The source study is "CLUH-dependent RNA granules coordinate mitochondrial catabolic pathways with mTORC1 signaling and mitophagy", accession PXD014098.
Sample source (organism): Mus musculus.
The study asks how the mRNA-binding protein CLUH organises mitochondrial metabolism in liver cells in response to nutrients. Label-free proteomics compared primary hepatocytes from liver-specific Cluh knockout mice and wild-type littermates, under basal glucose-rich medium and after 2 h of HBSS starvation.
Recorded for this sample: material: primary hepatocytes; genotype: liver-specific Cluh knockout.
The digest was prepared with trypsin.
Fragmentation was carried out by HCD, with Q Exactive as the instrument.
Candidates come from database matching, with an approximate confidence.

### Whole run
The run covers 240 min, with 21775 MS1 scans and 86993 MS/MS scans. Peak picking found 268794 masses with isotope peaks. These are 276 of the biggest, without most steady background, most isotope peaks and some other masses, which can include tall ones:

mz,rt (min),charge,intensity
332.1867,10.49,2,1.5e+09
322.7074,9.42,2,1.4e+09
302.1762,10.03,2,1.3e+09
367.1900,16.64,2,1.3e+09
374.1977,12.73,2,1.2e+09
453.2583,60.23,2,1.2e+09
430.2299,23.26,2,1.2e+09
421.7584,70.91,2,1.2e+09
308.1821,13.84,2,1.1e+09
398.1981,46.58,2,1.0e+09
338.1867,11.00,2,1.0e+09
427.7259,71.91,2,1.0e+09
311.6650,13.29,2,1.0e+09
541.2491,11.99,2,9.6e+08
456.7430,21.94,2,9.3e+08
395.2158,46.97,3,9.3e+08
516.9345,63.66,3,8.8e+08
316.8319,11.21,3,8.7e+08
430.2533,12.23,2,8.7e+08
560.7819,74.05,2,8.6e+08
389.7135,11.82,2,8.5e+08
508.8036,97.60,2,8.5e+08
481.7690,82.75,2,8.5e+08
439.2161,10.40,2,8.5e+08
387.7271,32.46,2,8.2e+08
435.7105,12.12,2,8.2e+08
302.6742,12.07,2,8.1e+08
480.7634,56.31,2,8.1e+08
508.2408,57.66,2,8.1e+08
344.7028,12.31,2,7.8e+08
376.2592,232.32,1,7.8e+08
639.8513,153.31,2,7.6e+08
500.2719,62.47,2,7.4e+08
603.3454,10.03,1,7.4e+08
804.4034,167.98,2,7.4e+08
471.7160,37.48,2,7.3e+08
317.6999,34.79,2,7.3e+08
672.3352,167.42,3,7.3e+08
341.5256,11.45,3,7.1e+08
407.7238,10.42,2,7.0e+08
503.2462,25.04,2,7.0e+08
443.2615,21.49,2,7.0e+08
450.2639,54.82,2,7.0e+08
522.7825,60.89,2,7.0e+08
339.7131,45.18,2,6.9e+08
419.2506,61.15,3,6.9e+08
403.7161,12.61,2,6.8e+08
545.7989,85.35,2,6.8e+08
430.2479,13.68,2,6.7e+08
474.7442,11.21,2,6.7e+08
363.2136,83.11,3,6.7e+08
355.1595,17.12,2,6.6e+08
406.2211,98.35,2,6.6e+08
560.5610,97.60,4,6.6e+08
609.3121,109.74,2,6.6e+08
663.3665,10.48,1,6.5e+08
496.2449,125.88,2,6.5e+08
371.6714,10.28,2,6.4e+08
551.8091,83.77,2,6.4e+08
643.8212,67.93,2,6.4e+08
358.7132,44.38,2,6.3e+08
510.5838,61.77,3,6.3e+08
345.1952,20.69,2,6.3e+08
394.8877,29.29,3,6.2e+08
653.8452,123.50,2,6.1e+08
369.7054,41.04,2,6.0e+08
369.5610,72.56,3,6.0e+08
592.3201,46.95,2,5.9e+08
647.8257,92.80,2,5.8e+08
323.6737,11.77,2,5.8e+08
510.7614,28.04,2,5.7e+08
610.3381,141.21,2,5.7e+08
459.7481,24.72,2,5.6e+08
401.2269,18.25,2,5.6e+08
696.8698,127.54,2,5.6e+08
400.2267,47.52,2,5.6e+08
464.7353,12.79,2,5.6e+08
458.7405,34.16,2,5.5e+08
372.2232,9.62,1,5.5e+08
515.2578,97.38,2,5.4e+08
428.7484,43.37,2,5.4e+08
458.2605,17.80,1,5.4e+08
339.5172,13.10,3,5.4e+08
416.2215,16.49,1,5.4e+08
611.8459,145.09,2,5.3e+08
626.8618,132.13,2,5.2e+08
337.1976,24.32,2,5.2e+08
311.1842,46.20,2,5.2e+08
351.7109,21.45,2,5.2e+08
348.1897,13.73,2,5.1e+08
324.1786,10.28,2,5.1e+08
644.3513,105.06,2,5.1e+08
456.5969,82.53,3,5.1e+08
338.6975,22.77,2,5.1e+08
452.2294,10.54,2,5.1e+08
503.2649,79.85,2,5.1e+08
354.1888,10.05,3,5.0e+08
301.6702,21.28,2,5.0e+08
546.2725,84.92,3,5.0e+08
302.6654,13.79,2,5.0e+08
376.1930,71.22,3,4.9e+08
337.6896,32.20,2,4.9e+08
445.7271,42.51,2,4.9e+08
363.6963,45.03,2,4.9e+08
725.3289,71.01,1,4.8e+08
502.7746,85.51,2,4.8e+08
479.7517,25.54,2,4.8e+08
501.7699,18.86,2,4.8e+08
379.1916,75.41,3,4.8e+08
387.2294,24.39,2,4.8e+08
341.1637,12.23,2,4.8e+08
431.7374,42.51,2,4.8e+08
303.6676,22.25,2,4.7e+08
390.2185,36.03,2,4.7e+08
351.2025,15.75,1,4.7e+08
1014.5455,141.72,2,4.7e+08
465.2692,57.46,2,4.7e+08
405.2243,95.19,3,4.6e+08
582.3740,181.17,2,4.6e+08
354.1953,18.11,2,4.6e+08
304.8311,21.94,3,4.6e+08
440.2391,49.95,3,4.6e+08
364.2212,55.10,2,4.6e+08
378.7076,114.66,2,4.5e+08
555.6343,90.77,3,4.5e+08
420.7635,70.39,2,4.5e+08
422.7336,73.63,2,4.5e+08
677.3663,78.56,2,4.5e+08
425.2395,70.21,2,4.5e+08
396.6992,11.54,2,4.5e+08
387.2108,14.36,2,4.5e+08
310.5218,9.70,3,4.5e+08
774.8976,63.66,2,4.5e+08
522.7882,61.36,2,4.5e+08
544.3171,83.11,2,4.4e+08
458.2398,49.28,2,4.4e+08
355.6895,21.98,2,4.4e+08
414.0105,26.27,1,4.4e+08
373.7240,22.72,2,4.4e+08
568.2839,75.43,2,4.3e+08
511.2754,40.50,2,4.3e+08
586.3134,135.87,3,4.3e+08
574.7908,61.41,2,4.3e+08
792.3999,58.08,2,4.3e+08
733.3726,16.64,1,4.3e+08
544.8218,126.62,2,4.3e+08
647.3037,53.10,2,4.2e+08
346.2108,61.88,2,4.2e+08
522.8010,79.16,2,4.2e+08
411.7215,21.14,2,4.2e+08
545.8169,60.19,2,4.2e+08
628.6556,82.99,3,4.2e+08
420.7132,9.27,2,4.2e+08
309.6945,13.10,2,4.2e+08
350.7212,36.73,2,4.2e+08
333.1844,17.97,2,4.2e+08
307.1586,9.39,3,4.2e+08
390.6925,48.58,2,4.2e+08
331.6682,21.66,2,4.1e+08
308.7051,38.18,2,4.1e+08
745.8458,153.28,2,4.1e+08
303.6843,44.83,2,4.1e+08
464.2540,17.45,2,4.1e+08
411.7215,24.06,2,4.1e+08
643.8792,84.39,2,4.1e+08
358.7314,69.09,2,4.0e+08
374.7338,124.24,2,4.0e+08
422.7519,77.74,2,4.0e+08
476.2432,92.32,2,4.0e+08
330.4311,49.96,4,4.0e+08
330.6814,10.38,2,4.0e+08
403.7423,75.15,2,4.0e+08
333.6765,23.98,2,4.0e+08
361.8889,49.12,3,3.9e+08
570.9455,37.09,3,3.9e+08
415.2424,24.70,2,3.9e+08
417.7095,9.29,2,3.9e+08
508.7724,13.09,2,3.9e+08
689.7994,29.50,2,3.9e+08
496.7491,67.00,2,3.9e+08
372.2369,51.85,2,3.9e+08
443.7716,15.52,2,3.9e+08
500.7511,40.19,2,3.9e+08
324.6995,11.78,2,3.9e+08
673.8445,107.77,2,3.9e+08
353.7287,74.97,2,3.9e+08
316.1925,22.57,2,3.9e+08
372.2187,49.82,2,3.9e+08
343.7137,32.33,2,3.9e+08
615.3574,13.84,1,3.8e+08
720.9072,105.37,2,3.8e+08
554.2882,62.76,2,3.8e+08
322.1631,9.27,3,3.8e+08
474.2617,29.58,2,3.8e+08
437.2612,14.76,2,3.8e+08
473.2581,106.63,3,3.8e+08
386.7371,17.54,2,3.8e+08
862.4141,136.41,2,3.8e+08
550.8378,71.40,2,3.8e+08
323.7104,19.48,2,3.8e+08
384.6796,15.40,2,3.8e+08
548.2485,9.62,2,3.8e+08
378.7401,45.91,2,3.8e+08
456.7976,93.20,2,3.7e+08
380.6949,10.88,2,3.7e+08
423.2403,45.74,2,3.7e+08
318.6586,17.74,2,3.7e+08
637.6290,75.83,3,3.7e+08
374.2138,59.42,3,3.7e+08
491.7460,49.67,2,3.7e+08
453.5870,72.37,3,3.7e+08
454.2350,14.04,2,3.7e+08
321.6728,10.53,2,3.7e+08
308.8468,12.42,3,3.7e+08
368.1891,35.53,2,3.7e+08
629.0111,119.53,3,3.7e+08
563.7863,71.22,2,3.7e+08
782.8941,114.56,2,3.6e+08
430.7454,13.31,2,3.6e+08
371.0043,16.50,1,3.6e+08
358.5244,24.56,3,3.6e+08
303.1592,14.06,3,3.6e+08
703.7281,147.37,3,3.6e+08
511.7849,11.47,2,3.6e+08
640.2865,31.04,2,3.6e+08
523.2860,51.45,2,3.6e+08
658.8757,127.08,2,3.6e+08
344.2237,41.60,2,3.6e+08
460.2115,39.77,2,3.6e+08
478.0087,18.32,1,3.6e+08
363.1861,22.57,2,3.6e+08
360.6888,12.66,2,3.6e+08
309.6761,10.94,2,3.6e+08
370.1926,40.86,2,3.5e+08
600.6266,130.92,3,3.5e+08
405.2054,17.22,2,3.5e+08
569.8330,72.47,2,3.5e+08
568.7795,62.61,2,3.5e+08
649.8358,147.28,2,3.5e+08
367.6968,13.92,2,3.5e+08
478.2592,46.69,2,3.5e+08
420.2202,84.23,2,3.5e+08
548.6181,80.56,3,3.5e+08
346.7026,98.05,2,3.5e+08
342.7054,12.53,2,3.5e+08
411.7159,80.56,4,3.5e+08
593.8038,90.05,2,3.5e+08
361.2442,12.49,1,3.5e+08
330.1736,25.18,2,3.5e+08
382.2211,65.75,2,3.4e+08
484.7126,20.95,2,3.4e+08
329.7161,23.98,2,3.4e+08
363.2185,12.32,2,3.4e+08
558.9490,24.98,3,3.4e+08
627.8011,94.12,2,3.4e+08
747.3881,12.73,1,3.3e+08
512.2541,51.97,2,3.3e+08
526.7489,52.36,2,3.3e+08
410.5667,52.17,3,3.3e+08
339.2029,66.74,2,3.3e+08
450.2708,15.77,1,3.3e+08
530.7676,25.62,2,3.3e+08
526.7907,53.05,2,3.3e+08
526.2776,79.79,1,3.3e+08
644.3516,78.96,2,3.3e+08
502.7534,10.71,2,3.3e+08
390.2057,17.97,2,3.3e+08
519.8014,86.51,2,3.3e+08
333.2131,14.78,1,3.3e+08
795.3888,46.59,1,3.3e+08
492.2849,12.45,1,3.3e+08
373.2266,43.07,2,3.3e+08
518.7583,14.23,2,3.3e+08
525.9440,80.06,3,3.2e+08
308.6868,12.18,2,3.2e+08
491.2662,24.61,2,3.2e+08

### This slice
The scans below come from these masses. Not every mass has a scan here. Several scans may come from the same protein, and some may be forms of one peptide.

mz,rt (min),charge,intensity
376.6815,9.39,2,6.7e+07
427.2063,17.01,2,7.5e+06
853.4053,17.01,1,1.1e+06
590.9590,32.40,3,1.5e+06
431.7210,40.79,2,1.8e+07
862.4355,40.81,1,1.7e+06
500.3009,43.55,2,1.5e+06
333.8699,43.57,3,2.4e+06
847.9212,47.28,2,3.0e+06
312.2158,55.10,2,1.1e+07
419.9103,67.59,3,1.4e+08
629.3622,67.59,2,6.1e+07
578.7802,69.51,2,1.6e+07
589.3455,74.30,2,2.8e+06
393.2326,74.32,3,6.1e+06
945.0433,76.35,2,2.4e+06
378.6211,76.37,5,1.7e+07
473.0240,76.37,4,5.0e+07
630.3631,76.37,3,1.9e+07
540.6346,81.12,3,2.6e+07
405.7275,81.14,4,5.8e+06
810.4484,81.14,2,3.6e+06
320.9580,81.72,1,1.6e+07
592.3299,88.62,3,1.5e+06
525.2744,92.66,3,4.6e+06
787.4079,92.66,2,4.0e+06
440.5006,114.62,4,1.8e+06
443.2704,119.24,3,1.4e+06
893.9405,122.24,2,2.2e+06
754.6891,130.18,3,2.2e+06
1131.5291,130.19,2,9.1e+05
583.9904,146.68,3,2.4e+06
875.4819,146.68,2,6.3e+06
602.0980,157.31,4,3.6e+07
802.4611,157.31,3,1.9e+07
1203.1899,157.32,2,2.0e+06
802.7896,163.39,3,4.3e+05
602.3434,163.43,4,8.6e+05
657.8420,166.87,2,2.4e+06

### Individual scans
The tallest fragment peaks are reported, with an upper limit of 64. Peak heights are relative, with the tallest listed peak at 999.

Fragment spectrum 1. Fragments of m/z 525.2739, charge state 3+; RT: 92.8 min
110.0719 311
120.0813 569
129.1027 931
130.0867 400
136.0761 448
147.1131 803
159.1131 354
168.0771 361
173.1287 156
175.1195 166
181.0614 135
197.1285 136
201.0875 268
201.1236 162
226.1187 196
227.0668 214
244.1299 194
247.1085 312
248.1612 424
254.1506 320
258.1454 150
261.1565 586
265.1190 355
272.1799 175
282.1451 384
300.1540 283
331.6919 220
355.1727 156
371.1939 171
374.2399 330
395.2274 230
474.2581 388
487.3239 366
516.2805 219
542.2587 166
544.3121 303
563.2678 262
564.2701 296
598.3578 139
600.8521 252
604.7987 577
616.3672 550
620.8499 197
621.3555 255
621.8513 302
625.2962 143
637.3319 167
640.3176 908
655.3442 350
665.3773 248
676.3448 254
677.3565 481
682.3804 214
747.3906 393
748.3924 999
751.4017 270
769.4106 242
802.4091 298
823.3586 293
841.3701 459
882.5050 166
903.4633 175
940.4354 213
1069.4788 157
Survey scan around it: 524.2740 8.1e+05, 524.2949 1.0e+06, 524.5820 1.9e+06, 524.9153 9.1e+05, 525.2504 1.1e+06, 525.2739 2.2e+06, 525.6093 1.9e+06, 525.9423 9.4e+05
Peak assignments: y1-H2O 129.1027, y1-NH3 130.0867, y1 147.1131, b2-H2O 227.0668, y2-NH3 244.1299, y2 261.1565, y3 374.2399, y4 487.3239, y9^2 544.3121, y5-H2O 598.3578, y10^2 600.8521, y5 616.3672, b5-H2O 625.2962, y11^2 665.3773, b7-H2O 841.3701, b8-H2O 940.4354, b9-H2O 1069.4788
Candidates:
- EDEIRESVEIINK (99%)

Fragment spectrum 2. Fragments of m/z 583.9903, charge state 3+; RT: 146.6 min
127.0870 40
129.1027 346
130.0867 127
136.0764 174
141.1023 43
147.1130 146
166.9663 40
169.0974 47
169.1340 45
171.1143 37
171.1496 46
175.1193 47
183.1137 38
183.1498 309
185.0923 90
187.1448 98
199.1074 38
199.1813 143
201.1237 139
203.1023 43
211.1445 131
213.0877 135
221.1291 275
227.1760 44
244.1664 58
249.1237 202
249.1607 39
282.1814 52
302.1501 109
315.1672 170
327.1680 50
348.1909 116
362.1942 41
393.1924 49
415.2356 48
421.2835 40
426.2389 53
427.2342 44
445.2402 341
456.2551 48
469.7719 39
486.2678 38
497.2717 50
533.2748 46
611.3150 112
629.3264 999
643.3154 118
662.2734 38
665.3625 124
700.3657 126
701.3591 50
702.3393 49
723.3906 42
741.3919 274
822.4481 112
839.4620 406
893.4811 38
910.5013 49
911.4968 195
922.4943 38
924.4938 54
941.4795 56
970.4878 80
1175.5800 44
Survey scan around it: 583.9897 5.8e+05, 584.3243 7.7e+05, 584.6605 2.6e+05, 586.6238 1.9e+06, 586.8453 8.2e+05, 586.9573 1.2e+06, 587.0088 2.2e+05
Peak assignments: a2 127.0870, y1-H2O 129.1027, y1-NH3 130.0867, int(PA-CO) 141.1023, y1 147.1130, int(PA) 169.0974, int(AV) 171.1143, int(LP-CO) 183.1498, int(PS) 185.0923, int(LP) 211.1445, int(LPA) 282.1814, b3 302.1501, y6^2 315.1672, int(PASA) 327.1680, y3 348.1909, b4 415.2356, y4-H2O 427.2342, y4 445.2402, int(PASAVA) 497.2717, y6-H2O 611.3150, y6 629.3264, b8-H2O 723.3906, b8 741.3919, b9-H2O 822.4481, y8 839.4620, b10-H2O 893.4811, y9 910.5013, b10 911.4968
Candidates:
- GPFLPASAVAPIPSPSNK (99%)

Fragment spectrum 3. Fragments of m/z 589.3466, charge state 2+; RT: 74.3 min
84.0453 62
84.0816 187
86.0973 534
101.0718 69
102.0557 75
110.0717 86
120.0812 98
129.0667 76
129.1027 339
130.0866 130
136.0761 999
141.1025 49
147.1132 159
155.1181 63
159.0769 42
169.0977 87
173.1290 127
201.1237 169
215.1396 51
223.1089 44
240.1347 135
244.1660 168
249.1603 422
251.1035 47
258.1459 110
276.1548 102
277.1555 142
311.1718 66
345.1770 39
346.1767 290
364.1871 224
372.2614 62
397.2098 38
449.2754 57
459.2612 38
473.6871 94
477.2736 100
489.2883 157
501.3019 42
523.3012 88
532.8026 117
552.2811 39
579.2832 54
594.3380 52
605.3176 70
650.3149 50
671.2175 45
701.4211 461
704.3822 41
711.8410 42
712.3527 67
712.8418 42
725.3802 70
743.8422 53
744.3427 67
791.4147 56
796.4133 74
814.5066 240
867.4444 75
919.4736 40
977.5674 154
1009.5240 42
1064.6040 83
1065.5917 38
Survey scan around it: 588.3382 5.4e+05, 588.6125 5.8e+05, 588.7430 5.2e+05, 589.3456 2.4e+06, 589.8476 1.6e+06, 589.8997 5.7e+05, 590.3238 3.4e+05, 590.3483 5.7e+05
Peak assignments: immonium E-H2O 84.0453, immonium K-NH3 84.0816, immonium L/I 86.0973, immonium E 102.0557, y1-H2O 129.1027, y1-NH3 130.0866, immonium Y 136.0761, y1 147.1132, a2 173.1290, b2 201.1237, int(SY-CO) 223.1089, int(EK-H2O) 240.1347, y2 244.1660, int(YL-CO) 249.1603, int(SY) 251.1035, int(EK) 258.1459, int(YL) 277.1555, int(SEK) 345.1770, b3-H2O 346.1767, b3 364.1871, y3 372.2614, a4 449.2754, b4-H2O 459.2612, b4 477.2736, y8^2 489.2883, y4 501.3019, y9^2 532.8026, y6 701.4211, y7 814.5066, y8 977.5674, y9 1064.6040
Candidates:
- LSYLLSEKPK (99%)

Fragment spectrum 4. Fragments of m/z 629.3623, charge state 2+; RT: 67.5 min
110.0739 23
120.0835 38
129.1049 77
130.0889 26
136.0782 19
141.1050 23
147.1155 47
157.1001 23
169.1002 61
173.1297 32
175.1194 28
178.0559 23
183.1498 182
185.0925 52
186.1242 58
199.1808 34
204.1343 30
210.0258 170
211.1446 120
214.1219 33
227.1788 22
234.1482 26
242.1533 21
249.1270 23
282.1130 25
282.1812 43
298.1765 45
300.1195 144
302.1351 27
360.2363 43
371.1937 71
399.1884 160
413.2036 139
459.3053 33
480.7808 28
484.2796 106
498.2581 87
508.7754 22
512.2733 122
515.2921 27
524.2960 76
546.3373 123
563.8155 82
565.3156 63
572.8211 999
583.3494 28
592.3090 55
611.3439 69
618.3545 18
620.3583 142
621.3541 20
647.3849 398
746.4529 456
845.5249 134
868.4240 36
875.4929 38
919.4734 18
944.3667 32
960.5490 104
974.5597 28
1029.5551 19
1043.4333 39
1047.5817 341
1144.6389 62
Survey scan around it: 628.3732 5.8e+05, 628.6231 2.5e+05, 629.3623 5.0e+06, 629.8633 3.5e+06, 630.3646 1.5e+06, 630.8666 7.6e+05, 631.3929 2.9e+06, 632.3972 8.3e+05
Peak assignments: y1-NH3 130.0889, y1 147.1155, a2 183.1498, int(PS) 185.0925, y2-H2O 186.1242, y2 204.1343, b2 211.1446, b3 298.1765, int(PSD) 300.1195, int(SDV) 302.1351, y3 360.2363, int(PSDV) 399.1884, b4 413.2036, y4 459.3053, y9^2 480.7808, a5 484.2796, int(PSDVV) 498.2581, b5 512.2733, y10-H2O^2 515.2921, y10^2 524.2960, y5 546.3373, y11-H2O^2 563.8155, y11^2 572.8211, a6 583.3494, b6 611.3439, precursor-H2O^2 620.3583, y6 647.3849, y7 746.4529, y8 845.5249, y9 960.5490, y10 1047.5817, y11 1144.6389
Candidates:
- LPSDVVTSVRGK (99%)

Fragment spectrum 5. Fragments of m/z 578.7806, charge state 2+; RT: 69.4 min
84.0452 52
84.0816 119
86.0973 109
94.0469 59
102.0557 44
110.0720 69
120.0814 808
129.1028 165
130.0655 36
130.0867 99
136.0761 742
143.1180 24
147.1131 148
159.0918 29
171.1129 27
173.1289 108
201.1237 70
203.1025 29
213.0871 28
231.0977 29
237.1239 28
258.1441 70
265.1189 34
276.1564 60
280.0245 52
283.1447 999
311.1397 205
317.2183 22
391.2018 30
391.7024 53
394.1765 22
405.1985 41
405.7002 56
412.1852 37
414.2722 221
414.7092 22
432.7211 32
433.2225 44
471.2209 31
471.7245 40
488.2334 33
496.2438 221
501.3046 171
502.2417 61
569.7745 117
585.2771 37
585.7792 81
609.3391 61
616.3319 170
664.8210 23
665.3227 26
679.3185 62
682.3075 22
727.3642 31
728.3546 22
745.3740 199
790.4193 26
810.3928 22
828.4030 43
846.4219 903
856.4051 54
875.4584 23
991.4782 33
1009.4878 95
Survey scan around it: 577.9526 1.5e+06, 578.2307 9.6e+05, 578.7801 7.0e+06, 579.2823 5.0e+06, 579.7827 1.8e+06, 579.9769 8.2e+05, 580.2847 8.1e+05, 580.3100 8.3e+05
Peak assignments: immonium E-H2O 84.0452, immonium K-NH3 84.0816, immonium L/I 86.0973, immonium E 102.0557, immonium F 120.0814, y1-H2O 129.1028, y1-NH3 130.0867, immonium Y 136.0761, int(GL-CO) 143.1180, y1 147.1131, int(GL) 171.1129, int(TE-CO) 203.1025, int(TE-H2O) 213.0871, int(TE) 231.0977, int(YT-CO) 237.1239, int(YT) 265.1189, a2 283.1447, b2 311.1397, y3 317.2183, b3-H2O 394.1765, b3 412.1852, y4 414.2722, y8-H2O^2 414.7092, y9-H2O^2 496.2438, y5 501.3046, precursor-H2O^2 569.7745, y6 616.3319, y7-H2O 727.3642, y7-NH3 728.3546, y7 745.3740, y8 846.4219, y9-H2O 991.4782, y9 1009.4878
Candidates:
- FYTEDSPGLK (99%)

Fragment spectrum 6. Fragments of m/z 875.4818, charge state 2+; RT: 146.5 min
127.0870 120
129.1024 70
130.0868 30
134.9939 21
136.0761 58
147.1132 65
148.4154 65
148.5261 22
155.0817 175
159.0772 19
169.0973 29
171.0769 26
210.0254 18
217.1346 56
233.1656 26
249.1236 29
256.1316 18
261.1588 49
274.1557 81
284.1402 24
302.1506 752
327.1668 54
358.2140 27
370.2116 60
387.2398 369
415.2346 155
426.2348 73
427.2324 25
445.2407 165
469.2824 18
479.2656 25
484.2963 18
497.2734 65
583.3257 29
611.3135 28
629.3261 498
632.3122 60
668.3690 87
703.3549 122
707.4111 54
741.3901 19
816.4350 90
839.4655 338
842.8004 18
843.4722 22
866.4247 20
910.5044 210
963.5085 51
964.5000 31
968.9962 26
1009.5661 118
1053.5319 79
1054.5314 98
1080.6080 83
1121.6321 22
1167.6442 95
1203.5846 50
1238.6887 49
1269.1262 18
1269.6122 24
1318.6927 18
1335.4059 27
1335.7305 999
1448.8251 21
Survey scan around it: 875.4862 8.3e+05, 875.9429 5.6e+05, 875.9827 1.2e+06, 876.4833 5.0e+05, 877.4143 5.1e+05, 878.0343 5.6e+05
The same neutral mass as scan 2, in a different charge state and at about the same time. Shared peaks include that scan's b3, b4, b8, y1, y4, y6, y8 and y9.
Peak assignments: a2 127.0870, y1-H2O 129.1024, y1-NH3 130.0868, y1 147.1132, b2 155.0817, int(AS) 159.0772, int(PA) 169.0973, int(PAS) 256.1316, y2 261.1588, a3 274.1557, b3-H2O 284.1402, b3 302.1506, int(PASA) 327.1668, int(PFL) 358.2140, a4 387.2398, b4 415.2346, int(PASAV) 426.2348, y4-H2O 427.2324, y4 445.2407, int(PASAVA) 497.2734, b6 583.3257, y6-H2O 611.3135, y6 629.3261, y14^2 668.3690, b8 741.3901, y8 839.4655, y9 910.5044, y10 1009.5661, y11 1080.6080, b12 1121.6321, y12 1167.6442, y13 1238.6887, y14-NH3 1318.6927, y14 1335.7305, y15 1448.8251
Candidates:
- GPFLPASAVAPIPSPSNK (99%)

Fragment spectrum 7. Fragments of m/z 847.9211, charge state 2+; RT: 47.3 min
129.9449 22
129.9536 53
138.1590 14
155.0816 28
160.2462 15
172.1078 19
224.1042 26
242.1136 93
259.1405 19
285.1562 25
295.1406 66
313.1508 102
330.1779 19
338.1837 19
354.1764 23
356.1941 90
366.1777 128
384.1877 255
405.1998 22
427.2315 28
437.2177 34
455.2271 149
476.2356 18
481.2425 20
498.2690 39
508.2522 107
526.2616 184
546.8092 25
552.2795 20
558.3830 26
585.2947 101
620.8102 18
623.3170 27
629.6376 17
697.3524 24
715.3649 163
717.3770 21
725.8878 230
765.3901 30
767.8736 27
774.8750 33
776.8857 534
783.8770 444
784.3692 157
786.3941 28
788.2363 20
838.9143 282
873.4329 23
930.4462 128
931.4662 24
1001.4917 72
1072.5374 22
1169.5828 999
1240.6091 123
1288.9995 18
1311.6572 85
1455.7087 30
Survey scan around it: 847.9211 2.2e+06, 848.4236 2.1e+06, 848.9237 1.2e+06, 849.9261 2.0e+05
Peak assignments: none made
Candidates: none found

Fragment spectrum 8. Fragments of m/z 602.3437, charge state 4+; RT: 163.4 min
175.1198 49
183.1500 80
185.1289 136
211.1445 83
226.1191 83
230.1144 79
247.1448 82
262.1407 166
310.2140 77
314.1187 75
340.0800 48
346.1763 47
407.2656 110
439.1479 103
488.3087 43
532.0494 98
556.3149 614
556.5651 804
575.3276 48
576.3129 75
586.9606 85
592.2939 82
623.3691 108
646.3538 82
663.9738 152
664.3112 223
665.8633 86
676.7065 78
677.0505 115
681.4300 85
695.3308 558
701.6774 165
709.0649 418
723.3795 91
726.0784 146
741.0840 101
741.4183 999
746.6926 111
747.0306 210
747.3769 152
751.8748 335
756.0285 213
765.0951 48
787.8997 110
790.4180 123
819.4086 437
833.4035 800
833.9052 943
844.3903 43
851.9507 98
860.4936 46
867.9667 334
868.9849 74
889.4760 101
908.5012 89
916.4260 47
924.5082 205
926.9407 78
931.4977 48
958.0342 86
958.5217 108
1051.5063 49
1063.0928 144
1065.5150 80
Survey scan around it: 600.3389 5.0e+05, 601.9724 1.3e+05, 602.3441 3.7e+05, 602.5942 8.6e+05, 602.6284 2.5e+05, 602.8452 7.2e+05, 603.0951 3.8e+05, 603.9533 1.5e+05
Peak assignments: b2 185.1289, y2 262.1407, int(PLV) 310.2140, int(PPLV) 407.2656, y4 488.3087, y18^4 532.0494, y19^4 556.3149, y19^4 isotope 556.5651, y11^2 665.8633, y18^3 709.0649, y12^2 723.3795, y19^3 741.4183, y20^3 765.0951, y13^2 787.8997, y14^2 851.9507, y16^2 958.0342, y18^2 1063.0928
Candidates:
- LAPPLVIKEDEIRESVEIIN[Deamidated]K (98%)

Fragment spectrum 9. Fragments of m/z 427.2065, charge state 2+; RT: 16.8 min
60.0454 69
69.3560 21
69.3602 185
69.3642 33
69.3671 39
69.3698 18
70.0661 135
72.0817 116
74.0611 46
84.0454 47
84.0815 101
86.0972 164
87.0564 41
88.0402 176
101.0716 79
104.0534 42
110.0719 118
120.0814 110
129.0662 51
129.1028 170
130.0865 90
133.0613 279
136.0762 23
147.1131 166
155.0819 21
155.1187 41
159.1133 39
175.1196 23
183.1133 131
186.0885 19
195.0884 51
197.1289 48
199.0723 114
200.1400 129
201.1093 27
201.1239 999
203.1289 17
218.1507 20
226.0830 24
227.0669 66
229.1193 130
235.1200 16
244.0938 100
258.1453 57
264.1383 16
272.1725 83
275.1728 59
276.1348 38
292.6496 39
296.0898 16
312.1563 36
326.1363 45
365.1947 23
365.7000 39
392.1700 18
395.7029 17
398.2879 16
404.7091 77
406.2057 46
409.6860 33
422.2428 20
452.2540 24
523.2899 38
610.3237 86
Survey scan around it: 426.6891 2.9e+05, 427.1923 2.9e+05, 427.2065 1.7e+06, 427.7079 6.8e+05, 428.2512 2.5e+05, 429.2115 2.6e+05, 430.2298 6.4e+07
Peak assignments: immonium S 60.0454, immonium T 74.0611, immonium Q-NH3 84.0454, immonium K-NH3 84.0815, a1 88.0402, immonium Q 101.0716, immonium F 120.0814, y1-H2O 129.1028, y1-NH3 130.0865, y1 147.1131, b2-H2O 226.0830, b2-NH3 227.0669, b2 244.0938, y2-NH3 258.1453, y2 275.1728, y3 422.2428, y4 523.2899, y5 610.3237
Candidates:
- DQSTFQK (98%)

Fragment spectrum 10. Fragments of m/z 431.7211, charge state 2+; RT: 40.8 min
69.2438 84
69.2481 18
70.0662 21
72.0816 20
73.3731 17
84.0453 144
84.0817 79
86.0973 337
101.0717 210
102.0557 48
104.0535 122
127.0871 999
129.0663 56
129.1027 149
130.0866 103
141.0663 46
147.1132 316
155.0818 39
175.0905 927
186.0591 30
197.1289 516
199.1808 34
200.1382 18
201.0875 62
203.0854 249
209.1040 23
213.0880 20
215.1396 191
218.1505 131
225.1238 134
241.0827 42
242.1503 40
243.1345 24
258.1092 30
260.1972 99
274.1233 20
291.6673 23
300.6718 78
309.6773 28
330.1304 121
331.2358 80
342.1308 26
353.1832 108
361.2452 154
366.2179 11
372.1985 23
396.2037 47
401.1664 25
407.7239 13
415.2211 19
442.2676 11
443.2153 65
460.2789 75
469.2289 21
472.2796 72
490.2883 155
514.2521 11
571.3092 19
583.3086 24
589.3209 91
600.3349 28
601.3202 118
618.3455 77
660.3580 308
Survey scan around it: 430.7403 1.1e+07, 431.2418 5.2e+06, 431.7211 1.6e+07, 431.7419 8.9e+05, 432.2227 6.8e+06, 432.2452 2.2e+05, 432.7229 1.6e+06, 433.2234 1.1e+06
Peak assignments: immonium E-H2O 84.0453, immonium K-NH3 84.0817, immonium L/I 86.0973, immonium E 102.0557, immonium M 104.0535, y1-H2O 129.1027, y1-NH3 130.0866, y1 147.1132, a2 175.0905, y2-H2O 200.1382, b2 203.0854, y2 218.1505, b3 274.1233, int(AEE) 330.1304, y3 331.2358, y7^2 396.2037, y4-H2O 442.2676, int(AEEL) 443.2153, y4 460.2789, y5-H2O 571.3092, y5 589.3209, y6 660.3580
Candidates:
- AMAEELAK (99%)

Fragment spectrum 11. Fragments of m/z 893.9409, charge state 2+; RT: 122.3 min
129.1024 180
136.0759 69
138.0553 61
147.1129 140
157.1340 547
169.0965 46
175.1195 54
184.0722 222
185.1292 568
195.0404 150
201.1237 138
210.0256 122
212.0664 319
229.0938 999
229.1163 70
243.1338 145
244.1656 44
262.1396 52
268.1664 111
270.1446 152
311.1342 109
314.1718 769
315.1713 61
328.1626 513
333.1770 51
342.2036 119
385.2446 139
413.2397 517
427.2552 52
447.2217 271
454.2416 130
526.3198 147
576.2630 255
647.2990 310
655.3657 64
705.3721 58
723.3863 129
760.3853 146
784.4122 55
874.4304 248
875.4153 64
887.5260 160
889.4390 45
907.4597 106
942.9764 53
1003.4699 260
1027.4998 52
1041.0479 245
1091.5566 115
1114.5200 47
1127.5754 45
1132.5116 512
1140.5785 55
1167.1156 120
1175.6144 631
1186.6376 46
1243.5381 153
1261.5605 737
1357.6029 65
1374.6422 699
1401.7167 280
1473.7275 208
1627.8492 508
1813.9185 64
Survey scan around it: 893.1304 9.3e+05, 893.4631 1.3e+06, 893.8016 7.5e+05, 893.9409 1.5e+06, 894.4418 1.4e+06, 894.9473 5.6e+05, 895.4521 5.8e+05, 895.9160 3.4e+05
Peak assignments: y1-H2O 129.1024, y1 147.1129, a2 157.1340, b2 185.1292, int(EV-CO) 201.1237, int(EV) 229.1163, int(LE) 243.1338, y2 262.1396, b3 314.1718, y3-H2O 315.1713, y3 333.1770, int(LEV) 342.2036, a4 385.2446, b4 413.2397, y4 447.2217, b5 526.3198, y5 576.2630, y6 647.2990, b6 655.3657, y7 760.3853, b7 784.4122, y8 874.4304, y9 1003.4699, b9 1027.4998, y10 1132.5116, b10 1140.5785, y11-H2O 1243.5381, y11 1261.5605, y12-NH3 1357.6029, y12 1374.6422
Candidates:
- ALEVLEEENLAENADK (99%)

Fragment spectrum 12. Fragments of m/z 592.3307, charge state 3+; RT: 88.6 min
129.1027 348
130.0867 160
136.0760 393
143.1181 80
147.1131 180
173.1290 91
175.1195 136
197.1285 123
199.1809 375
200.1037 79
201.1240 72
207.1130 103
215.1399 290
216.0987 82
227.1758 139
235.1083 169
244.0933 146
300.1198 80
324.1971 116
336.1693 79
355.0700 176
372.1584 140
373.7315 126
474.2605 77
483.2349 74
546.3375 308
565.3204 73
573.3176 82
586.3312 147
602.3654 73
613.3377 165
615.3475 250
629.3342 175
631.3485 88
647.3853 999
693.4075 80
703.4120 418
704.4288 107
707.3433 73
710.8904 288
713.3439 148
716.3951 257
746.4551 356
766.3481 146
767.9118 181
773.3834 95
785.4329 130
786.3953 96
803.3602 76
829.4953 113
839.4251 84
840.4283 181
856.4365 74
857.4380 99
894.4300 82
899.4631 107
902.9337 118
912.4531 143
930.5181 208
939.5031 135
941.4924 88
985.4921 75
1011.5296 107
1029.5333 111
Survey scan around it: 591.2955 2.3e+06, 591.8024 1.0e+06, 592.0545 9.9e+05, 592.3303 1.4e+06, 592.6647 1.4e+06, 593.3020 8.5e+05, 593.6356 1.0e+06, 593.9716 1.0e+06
Against scan 4, this peptide measures about 517.26 Da heavier. Shared peaks include that scan's y1, y5, y6 and y7. Shifted by that mass: scan 4's b5 to 1029.5333 (b9 here).
Peak assignments: y1-H2O 129.1027, y1-NH3 130.0867, y1 147.1131, a2 215.1399, int(PSD) 300.1198, y6^2 324.1971, b3-H2O 372.1584, y7^2 373.7315, y5 546.3375, precursor-H2O^3 586.3312, b5-H2O 613.3377, b5 631.3485, y6 647.3853, y13^2 693.4075, y7 746.4551, b8-H2O 912.4531, b9-H2O 1011.5296, b9 1029.5333
Candidates:
- ELM[Oxidation]KLPSDVVTSVRGK (90%)

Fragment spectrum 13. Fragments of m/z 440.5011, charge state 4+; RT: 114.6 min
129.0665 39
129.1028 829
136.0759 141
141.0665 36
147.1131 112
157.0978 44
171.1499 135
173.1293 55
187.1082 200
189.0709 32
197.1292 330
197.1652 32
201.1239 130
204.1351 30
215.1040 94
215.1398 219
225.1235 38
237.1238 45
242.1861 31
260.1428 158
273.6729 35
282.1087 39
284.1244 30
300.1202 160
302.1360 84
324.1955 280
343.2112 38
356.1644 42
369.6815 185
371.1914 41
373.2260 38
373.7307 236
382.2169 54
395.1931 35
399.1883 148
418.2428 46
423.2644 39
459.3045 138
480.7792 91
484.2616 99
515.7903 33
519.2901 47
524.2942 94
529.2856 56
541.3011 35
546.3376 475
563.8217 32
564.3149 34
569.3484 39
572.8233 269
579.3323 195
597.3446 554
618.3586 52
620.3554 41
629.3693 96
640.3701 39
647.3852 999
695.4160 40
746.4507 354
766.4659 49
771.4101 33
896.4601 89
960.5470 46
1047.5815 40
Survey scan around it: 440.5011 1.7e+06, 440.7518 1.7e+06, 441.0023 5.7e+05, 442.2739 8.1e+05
Relative to scan 12, this peptide measures about 15.99 Da lighter. Shared peaks include scan 12's y1, y5, y6, y6^2, y7 and y7^2.
Peak assignments: y1-H2O 129.1028, y1 147.1131, int(VT-CO) 173.1293, y2-NH3 187.1082, int(VT) 201.1239, y2 204.1351, int(DV) 215.1040, a2 215.1398, b2-H2O 225.1235, int(KL) 242.1861, int(MK) 260.1428, y5^2 273.6729, int(PSD-H2O) 282.1087, int(SDV-H2O) 284.1244, int(PSD) 300.1202, int(SDV) 302.1360, y6^2 324.1955, y3-NH3 343.2112, b3-H2O 356.1644, int(LMK) 373.2260, y7^2 373.7307, y11^3 382.2169, int(PSDV) 399.1883, y8^2 423.2644, y4 459.3045, y9^2 480.7792, b4-H2O 484.2616, b14^3 519.2901, y10^2 524.2942, y5 546.3376, y11-H2O^2 563.8217, y11^2 572.8233, b5-H2O 597.3446, y12-H2O^2 620.3554, y12^2 629.3693, y6 647.3852, y7 746.4507, b8-H2O 896.4601, y9 960.5470, y10 1047.5815
Candidates:
- ELMKLPSDVVTSVRGK (99%)

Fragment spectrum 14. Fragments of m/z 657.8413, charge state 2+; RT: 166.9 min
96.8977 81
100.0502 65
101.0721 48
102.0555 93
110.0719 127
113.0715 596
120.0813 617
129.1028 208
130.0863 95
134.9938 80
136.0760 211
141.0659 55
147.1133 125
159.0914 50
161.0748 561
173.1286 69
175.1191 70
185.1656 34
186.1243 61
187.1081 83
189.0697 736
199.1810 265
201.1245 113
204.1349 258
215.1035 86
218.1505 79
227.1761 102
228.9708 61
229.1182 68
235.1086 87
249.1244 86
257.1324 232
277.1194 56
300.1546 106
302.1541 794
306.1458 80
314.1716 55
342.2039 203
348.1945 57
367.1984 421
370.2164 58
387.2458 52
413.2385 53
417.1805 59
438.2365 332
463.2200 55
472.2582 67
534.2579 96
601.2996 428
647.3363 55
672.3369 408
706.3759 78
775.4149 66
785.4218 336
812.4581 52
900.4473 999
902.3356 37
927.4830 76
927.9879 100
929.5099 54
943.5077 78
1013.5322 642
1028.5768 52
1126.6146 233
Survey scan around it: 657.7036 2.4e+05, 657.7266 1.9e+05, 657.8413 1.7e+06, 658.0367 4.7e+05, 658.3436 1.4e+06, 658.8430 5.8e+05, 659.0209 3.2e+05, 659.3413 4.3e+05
Peak assignments: y1-H2O 129.1028, y1-NH3 130.0863, immonium Y 136.0760, y1 147.1133, a2 161.0748, y2-H2O 186.1243, y2-NH3 187.1081, b2 189.0697, int(LL-CO) 199.1810, int(LD-CO) 201.1245, y2 204.1349, int(LL) 227.1761, int(LD) 229.1182, int(AY) 235.1086, int(DLA) 300.1546, b3 302.1541, int(AYA) 306.1458, int(LLD) 342.2039, int(LAY) 348.1945, y3 367.1984, int(LDLA) 413.2385, y4 438.2365, int(DLAY) 463.2200, y5 601.2996, y6 672.3369, y7 785.4218, y8 900.4473, y9 1013.5322, y10 1126.6146
Candidates:
- GMLLDLAYAYGK (99%)

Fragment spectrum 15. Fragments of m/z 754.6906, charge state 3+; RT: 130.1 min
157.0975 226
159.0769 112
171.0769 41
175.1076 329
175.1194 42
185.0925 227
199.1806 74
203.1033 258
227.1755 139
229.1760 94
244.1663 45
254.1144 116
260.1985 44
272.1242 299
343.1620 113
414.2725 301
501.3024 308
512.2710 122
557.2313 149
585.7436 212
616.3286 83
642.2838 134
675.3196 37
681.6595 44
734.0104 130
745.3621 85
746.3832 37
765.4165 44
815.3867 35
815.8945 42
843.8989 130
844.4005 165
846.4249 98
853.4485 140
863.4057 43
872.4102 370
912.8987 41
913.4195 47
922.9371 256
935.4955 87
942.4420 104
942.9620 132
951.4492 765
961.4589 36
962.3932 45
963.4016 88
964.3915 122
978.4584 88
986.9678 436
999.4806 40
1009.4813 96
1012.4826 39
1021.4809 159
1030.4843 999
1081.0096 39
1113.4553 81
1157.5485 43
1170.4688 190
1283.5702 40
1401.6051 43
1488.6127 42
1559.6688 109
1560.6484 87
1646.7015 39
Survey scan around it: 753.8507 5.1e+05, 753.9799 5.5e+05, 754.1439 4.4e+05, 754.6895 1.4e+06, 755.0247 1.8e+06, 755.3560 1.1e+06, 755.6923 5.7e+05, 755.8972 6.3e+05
Relative to scan 5, this peptide measures about 1105.50 Da heavier. Shared peaks include scan 5's y4, y5, y6, y7, y8 and y9.
Peak assignments: int(SA) 159.0769, a2 175.1076, b2-H2O 185.0925, b2 203.1033, y2 260.1985, b3-H2O 272.1242, b4-H2O 343.1620, y4 414.2725, y5 501.3024, y6 616.3286, y7 745.3621, y13^2 815.3867, y13^2 isotope 815.8945, y14^2 843.8989, y14^2 isotope 844.4005, y8 846.4249, y15-H2O^2 863.4057, y15^2 872.4102, y16^2 922.9371, y17-H2O^2 942.4420, y17^2 951.4492, y18-NH3^2 978.4584, y18^2 986.9678, y9 1009.4813, y19-H2O^2 1021.4809, y19^2 1030.4843, y20^2 1081.0096, b15 1646.7015
Candidates:
- TTSAGTGGMWRFYTEDSPGLK (99%)

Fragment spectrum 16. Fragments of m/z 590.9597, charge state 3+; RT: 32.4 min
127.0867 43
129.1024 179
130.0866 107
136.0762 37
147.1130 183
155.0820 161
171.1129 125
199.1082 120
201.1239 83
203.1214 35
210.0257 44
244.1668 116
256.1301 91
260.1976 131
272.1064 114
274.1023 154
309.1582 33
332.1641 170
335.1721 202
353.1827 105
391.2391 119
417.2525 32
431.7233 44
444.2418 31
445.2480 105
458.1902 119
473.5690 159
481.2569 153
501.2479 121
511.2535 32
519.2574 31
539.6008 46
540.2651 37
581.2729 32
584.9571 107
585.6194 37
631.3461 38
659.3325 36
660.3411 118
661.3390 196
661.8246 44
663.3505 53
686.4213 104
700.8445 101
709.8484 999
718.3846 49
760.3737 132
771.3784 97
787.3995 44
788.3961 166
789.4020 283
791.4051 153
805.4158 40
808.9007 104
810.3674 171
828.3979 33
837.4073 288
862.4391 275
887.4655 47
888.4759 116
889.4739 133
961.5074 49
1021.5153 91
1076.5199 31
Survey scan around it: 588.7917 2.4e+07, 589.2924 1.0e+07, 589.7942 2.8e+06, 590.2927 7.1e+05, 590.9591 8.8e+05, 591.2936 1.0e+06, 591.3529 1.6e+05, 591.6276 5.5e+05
Peak assignments: a2 127.0867, y1-H2O 129.1024, y1-NH3 130.0866, y1 147.1130, b2 155.0820, int(PT-CO) 171.1129, int(PT) 199.1082, int(GPT) 256.1301, int(GTN[Deamidated]) 274.1023, b4-H2O 335.1721, b4 353.1827, y9^2 431.7233, int(PSGTN[Deamidated]) 458.1902, y10^2 481.2569, b6-H2O 519.2574, y17^3 539.6008, precursor-H2O^3 584.9571, y15-H2O^2 700.8445, y15^2 709.8484, y7 718.3846, y16^2 760.3737, y8-H2O 787.3995, y8-NH3 788.3961, y8 805.4158, y17^2 808.9007, b9 810.3674, y18-H2O^2 828.3979, y18^2 837.4073, y9 862.4391, y10 961.5074
Candidates:
- PGPTPSGTN[Deamidated]VGSSGRSPSK (98%)

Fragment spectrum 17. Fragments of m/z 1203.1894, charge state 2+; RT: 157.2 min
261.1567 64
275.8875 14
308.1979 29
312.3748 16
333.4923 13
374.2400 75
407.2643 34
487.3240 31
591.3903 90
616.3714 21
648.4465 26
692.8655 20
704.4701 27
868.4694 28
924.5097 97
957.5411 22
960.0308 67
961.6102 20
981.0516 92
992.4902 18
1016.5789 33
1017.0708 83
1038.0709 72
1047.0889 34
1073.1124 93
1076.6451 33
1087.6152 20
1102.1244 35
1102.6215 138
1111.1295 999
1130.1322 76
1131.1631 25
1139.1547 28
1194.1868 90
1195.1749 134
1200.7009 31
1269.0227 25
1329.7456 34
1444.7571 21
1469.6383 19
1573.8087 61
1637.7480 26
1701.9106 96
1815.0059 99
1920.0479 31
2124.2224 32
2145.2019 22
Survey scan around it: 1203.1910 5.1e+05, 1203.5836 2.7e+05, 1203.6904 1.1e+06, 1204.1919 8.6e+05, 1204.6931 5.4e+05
Compared with scan 8, the neutral mass is about 0.98 Da lighter. Shifted by that mass, divided by the ion's charge: that scan's y2 to 261.1567, y4 to 487.3240, y16^2 to 957.5411.
Peak assignments: y2 261.1567, int(PPL) 308.1979, y3 374.2400, int(PPLV) 407.2643, y4 487.3240, b6 591.3903, y5 616.3714, int(PPLVIK) 648.4465, b7 704.4701, y16^2 957.5411, b17^2 960.0308, b9 961.6102, b18^2 1016.5789, b19^2 1073.1124, b10 1076.6451, y9 1087.6152, y19-H2O^2 1102.1244, y19-NH3^2 1102.6215, y19^2 1111.1295, b20^2 1130.1322, precursor-H2O^2 1194.1868, y10 1200.7009, y11 1329.7456, y12 1444.7571, y13 1573.8087, y14 1701.9106, y15 1815.0059, y18 2124.2224, b19 2145.2019
Candidates:
- LAPPLVIKEDEIRESVEIINK (99%)

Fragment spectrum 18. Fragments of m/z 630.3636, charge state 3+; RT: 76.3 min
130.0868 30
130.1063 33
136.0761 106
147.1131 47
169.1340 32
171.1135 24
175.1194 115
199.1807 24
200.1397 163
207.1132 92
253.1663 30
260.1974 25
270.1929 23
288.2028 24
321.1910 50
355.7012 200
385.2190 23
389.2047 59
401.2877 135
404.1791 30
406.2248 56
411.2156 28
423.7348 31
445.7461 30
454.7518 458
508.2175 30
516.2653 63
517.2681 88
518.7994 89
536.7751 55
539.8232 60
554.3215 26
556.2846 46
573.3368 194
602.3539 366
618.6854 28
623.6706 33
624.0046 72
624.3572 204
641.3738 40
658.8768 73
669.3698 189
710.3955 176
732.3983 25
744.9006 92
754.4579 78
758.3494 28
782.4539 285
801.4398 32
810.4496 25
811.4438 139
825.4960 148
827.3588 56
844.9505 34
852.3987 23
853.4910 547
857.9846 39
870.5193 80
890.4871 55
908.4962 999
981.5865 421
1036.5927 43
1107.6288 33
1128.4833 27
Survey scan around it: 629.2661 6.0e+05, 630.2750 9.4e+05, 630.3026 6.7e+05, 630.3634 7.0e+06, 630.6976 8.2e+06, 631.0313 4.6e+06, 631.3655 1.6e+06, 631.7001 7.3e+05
Peak assignments: int(GL) 171.1135, y1 175.1194, int(AK) 200.1397, b2-NH3 253.1663, b2 270.1929, y2 288.2028, y6^2 355.7012, b3 385.2190, y3 401.2877, y7^2 406.2248, y8-H2O^2 445.7461, y8^2 454.7518, int(PTHGD) 508.2175, y9^2 518.7994, b10^2 539.8232, y10^2 554.3215, b5 556.2846, y5 573.3368, precursor-H2O^3 624.3572, a6 641.3738, b12^2 658.8768, b6 669.3698, y6 710.3955, b14^2 744.9006, a7 754.4579, b7 782.4539, b15^2 801.4398, y15^2 810.4496, y7 811.4438, a8 825.4960, b8 853.4910, b16^2 857.9846, y8-H2O 890.4871, y8 908.4962, b9 981.5865, y9 1036.5927, y10 1107.6288
Candidates:
- LRDNGLLAKPTHGDIIR (99%)

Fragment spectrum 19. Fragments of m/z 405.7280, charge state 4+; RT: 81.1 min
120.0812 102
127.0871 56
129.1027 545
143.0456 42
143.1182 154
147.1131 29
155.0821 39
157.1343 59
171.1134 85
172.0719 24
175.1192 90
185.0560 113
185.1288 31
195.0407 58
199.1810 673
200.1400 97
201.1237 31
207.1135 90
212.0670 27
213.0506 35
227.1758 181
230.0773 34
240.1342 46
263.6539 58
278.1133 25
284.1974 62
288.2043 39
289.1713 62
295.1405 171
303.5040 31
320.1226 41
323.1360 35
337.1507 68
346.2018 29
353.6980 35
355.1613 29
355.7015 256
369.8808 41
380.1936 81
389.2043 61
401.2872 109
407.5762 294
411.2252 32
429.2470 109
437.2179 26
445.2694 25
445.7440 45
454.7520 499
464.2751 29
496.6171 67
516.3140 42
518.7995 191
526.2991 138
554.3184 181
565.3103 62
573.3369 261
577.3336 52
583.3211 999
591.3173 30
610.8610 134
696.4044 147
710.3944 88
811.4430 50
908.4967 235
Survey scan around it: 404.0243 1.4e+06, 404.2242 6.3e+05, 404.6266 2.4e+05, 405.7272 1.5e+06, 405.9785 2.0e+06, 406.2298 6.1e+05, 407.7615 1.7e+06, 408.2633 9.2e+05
Relative to scan 18, the neutral mass is about 269.19 Da lighter. The peaks in common include that scan's y5, y6, y6^2, y7, y8, y8^2, y9^2 and y10^2.
Peak assignments: y1 175.1192, b2-H2O 212.0670, b2-NH3 213.0506, b2 230.0773, int(GLL) 284.1974, y2 288.2043, y8^3 303.5040, y9^3 346.2018, y6^2 355.7015, y10^3 369.8808, y3 401.2872, y11^3 407.5762, y12^3 445.2694, y8-H2O^2 445.7440, y8^2 454.7520, y13^3 464.2751, y4 516.3140, y9^2 518.7995, y10^2 554.3184, y5 573.3369, y11^2 610.8610, y6 710.3944, y7 811.4430, y8 908.4967
Candidates:
- DNGLLAKPTHGDIIR (99%)

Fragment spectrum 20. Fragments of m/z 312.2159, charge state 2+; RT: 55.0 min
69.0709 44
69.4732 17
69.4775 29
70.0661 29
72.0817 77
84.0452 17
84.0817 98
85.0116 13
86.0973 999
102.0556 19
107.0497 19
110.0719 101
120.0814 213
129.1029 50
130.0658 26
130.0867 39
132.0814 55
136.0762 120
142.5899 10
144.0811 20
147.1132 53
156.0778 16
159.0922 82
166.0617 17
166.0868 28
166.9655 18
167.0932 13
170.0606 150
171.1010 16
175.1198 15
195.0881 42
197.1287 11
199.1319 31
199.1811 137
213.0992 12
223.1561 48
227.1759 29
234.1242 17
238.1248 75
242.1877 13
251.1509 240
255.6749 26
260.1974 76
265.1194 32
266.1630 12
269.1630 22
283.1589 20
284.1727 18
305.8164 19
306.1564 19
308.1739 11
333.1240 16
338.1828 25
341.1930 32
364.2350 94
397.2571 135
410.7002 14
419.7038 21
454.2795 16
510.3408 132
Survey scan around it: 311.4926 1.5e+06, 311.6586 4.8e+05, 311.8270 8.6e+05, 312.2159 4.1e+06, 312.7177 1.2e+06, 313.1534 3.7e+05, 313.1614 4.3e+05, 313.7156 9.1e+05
Peak assignments: none made
Candidates: none found

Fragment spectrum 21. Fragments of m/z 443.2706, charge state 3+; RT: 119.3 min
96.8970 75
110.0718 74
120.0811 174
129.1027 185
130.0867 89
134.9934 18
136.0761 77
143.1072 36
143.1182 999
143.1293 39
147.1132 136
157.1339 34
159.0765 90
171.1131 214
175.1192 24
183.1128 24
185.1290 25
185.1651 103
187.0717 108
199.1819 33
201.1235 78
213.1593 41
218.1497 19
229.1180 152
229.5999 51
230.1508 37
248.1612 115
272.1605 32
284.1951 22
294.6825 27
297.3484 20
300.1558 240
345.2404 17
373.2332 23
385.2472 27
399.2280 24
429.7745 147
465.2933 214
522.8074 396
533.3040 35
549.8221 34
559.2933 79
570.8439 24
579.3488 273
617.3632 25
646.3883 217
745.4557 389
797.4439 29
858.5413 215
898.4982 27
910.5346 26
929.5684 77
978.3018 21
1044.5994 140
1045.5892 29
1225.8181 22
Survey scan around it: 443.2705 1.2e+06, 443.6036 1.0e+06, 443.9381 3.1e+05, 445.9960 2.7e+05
Peak assignments: y1-H2O 129.1027, y1-NH3 130.0867, a2 143.1182, y1 147.1132, int(AI-CO) 157.1339, int(N[Deamidated]A-CO) 159.0765, b2 171.1131, int(AI) 185.1290, int(IV-CO) 185.1651, int(N[Deamidated]A) 187.0717, int(LN[Deamidated]-CO) 201.1235, int(IV) 213.1593, int(LN[Deamidated]) 229.1180, y2-H2O 230.1508, y2 248.1612, b3 284.1951, int(LN[Deamidated]A) 300.1558, y6^2 373.2332, b4 399.2280, y7^2 429.7745, y8^2 465.2933, y9^2 522.8074, y4 533.3040, y10^2 579.3488, y5 646.3883, y6 745.4557, y7 858.5413, y9 1044.5994
Candidates:
- GLLN[Deamidated]AIVIRETK (99%)

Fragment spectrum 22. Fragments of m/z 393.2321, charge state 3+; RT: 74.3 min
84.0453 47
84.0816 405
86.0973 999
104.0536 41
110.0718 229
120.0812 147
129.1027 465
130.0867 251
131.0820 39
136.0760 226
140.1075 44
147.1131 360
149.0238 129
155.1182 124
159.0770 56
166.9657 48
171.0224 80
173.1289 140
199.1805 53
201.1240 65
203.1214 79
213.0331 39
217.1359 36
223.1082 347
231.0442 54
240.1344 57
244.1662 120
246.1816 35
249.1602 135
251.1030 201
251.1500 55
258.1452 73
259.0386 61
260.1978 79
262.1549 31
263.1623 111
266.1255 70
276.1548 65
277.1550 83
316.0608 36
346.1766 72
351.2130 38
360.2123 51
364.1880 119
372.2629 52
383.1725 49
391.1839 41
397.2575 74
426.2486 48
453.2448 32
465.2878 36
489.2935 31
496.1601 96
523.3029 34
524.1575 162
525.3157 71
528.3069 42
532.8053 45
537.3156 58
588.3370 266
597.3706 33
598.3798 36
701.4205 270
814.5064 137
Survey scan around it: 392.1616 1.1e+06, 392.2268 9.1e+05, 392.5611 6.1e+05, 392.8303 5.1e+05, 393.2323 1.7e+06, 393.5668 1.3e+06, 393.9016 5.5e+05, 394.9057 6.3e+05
Same neutral mass as scan 3, at another charge and at about the same time. The peaks in common include scan 3's b3, y1, y2, y3, y6, y7, y8^2 and y9^2.
Peak assignments: immonium E-H2O 84.0453, immonium K-NH3 84.0816, immonium L/I 86.0973, y1-H2O 129.1027, y1-NH3 130.0867, immonium Y 136.0760, y1 147.1131, a2 173.1289, b2 201.1240, int(SY-CO) 223.1082, int(EK-H2O) 240.1344, y2 244.1662, int(YL-CO) 249.1602, int(SY) 251.1030, int(EK) 258.1452, int(YL) 277.1550, b3-H2O 346.1766, y6^2 351.2130, b3 364.1880, y3 372.2629, y8^2 489.2935, y9^2 532.8053, y5 588.3370, y6 701.4205, y7 814.5064
Candidates:
- LSYLLSEKPK (99%)

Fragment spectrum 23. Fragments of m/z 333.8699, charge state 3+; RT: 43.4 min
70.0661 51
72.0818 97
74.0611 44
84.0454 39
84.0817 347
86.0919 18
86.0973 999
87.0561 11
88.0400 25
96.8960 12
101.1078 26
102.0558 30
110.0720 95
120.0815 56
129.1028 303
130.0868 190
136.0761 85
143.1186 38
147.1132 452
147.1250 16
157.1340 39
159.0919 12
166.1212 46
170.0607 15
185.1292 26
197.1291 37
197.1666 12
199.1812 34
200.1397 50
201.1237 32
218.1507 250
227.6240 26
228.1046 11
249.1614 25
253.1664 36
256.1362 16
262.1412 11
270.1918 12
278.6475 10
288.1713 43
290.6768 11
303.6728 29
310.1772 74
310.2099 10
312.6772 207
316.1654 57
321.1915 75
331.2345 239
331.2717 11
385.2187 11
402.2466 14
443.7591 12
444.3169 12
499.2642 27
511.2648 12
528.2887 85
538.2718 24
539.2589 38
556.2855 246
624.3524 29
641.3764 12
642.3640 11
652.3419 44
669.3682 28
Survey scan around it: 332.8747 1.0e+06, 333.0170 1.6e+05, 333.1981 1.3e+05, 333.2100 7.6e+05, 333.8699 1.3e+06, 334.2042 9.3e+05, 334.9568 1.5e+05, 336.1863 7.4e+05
Compared with scan 18, the neutral mass is about 889.48 Da lighter. Shared peaks include scan 18's b2, b3, b5 and b6. Moved by the same mass, divided by the ion's charge: that scan's y9 to 147.1132 (y1 here), y9^2 to 74.0611 (y1^2 here), y10 to 218.1507 (y2 here).
Peak assignments: y1^2 74.0611, immonium K-NH3 84.0817, immonium L/I 86.0973, immonium N 87.0561, immonium D 88.0400, immonium K 101.1078, y1-H2O 129.1028, y1-NH3 130.0868, y1 147.1132, int(LA-CO) 157.1340, y3^2 166.1212, int(LA) 185.1292, y2-H2O 200.1397, y2-NH3 201.1237, y2 218.1507, b2-NH3 253.1664, b2 270.1918, b5^2 278.6475, y3 331.2345, b3 385.2187, y8^2 443.7591, y4 444.3169, b4 499.2642, a5 528.2887, b5-H2O 538.2718, b5-NH3 539.2589, b5 556.2855, a6 641.3764, b6-NH3 652.3419, b6 669.3682
Candidates:
- LRDNGLLAK (99%)

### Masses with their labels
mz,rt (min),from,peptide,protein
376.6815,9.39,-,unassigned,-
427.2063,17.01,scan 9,DQSTFQK,Tbrg4
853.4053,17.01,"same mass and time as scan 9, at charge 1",DQSTFQK,Tbrg4
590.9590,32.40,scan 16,PGPTPSGTN[Deamidated]VGSSGRSPSK,Sec61b
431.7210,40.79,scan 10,AMAEELAK,Tbrg4
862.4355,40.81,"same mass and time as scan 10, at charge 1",AMAEELAK,Tbrg4
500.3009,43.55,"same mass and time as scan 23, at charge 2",LRDNGLLAK,Oat
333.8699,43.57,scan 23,LRDNGLLAK,Oat
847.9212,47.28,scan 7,unassigned,-
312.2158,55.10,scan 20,unassigned,-
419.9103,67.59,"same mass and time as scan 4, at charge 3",LPSDVVTSVRGK,Oat
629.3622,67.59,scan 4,LPSDVVTSVRGK,Oat
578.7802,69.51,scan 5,FYTEDSPGLK,Sec61b
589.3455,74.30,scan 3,LSYLLSEKPK,Tbrg4
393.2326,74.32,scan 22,LSYLLSEKPK,Tbrg4
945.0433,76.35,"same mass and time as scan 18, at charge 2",LRDNGLLAKPTHGDIIR,Oat
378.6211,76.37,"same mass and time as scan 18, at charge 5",LRDNGLLAKPTHGDIIR,Oat
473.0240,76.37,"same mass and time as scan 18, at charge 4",LRDNGLLAKPTHGDIIR,Oat
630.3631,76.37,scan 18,LRDNGLLAKPTHGDIIR,Oat
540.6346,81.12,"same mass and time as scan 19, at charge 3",DNGLLAKPTHGDIIR,Oat
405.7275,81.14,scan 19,DNGLLAKPTHGDIIR,Oat
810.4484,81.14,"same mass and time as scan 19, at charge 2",DNGLLAKPTHGDIIR,Oat
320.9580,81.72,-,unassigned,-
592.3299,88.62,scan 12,ELM[Oxidation]KLPSDVVTSVRGK,Oat
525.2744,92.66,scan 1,EDEIRESVEIINK,Oat
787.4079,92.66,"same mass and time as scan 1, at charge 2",EDEIRESVEIINK,Oat
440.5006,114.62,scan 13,ELMKLPSDVVTSVRGK,Oat
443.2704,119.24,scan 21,GLLN[Deamidated]AIVIRETK,Oat
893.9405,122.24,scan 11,ALEVLEEENLAENADK,Oat
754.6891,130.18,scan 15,TTSAGTGGMWRFYTEDSPGLK,Sec61b
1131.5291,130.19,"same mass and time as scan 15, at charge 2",TTSAGTGGMWRFYTEDSPGLK,Sec61b
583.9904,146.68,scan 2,GPFLPASAVAPIPSPSNK,Tbrg4
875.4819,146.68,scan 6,GPFLPASAVAPIPSPSNK,Tbrg4
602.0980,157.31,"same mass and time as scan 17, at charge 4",LAPPLVIKEDEIRESVEIINK,Oat
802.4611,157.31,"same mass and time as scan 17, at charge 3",LAPPLVIKEDEIRESVEIINK,Oat
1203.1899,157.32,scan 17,LAPPLVIKEDEIRESVEIINK,Oat
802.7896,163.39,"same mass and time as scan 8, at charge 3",LAPPLVIKEDEIRESVEIIN[Deamidated]K,Oat
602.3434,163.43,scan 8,LAPPLVIKEDEIRESVEIIN[Deamidated]K,Oat
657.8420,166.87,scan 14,GMLLDLAYAYGK,Tbrg4

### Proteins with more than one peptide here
- Scans 1, 4, 8, 11, 12, 13, 17, 18, 19, 21 and 23: 9 peptides of Ornithine aminotransferase, mitochondrial (Oat, P29758). These scans cover residues 336-351, 359-386 and 397-434 of its 439 residues.
- Scans 2, 3, 6, 9, 10, 14 and 22: 5 peptides of FAST kinase domain-containing protein 4 (Tbrg4, Q91YM4). These scans cover residues 105-114, 291-302, 446-452, 469-486 and 623-630 of its 630 residues.
- Scans 5, 15 and 16: 3 peptides of Protein transport protein Sec61 subunit beta (Sec61b, Q9CQS8). These scans cover residues 2-20 and 47-67 of its 96 residues.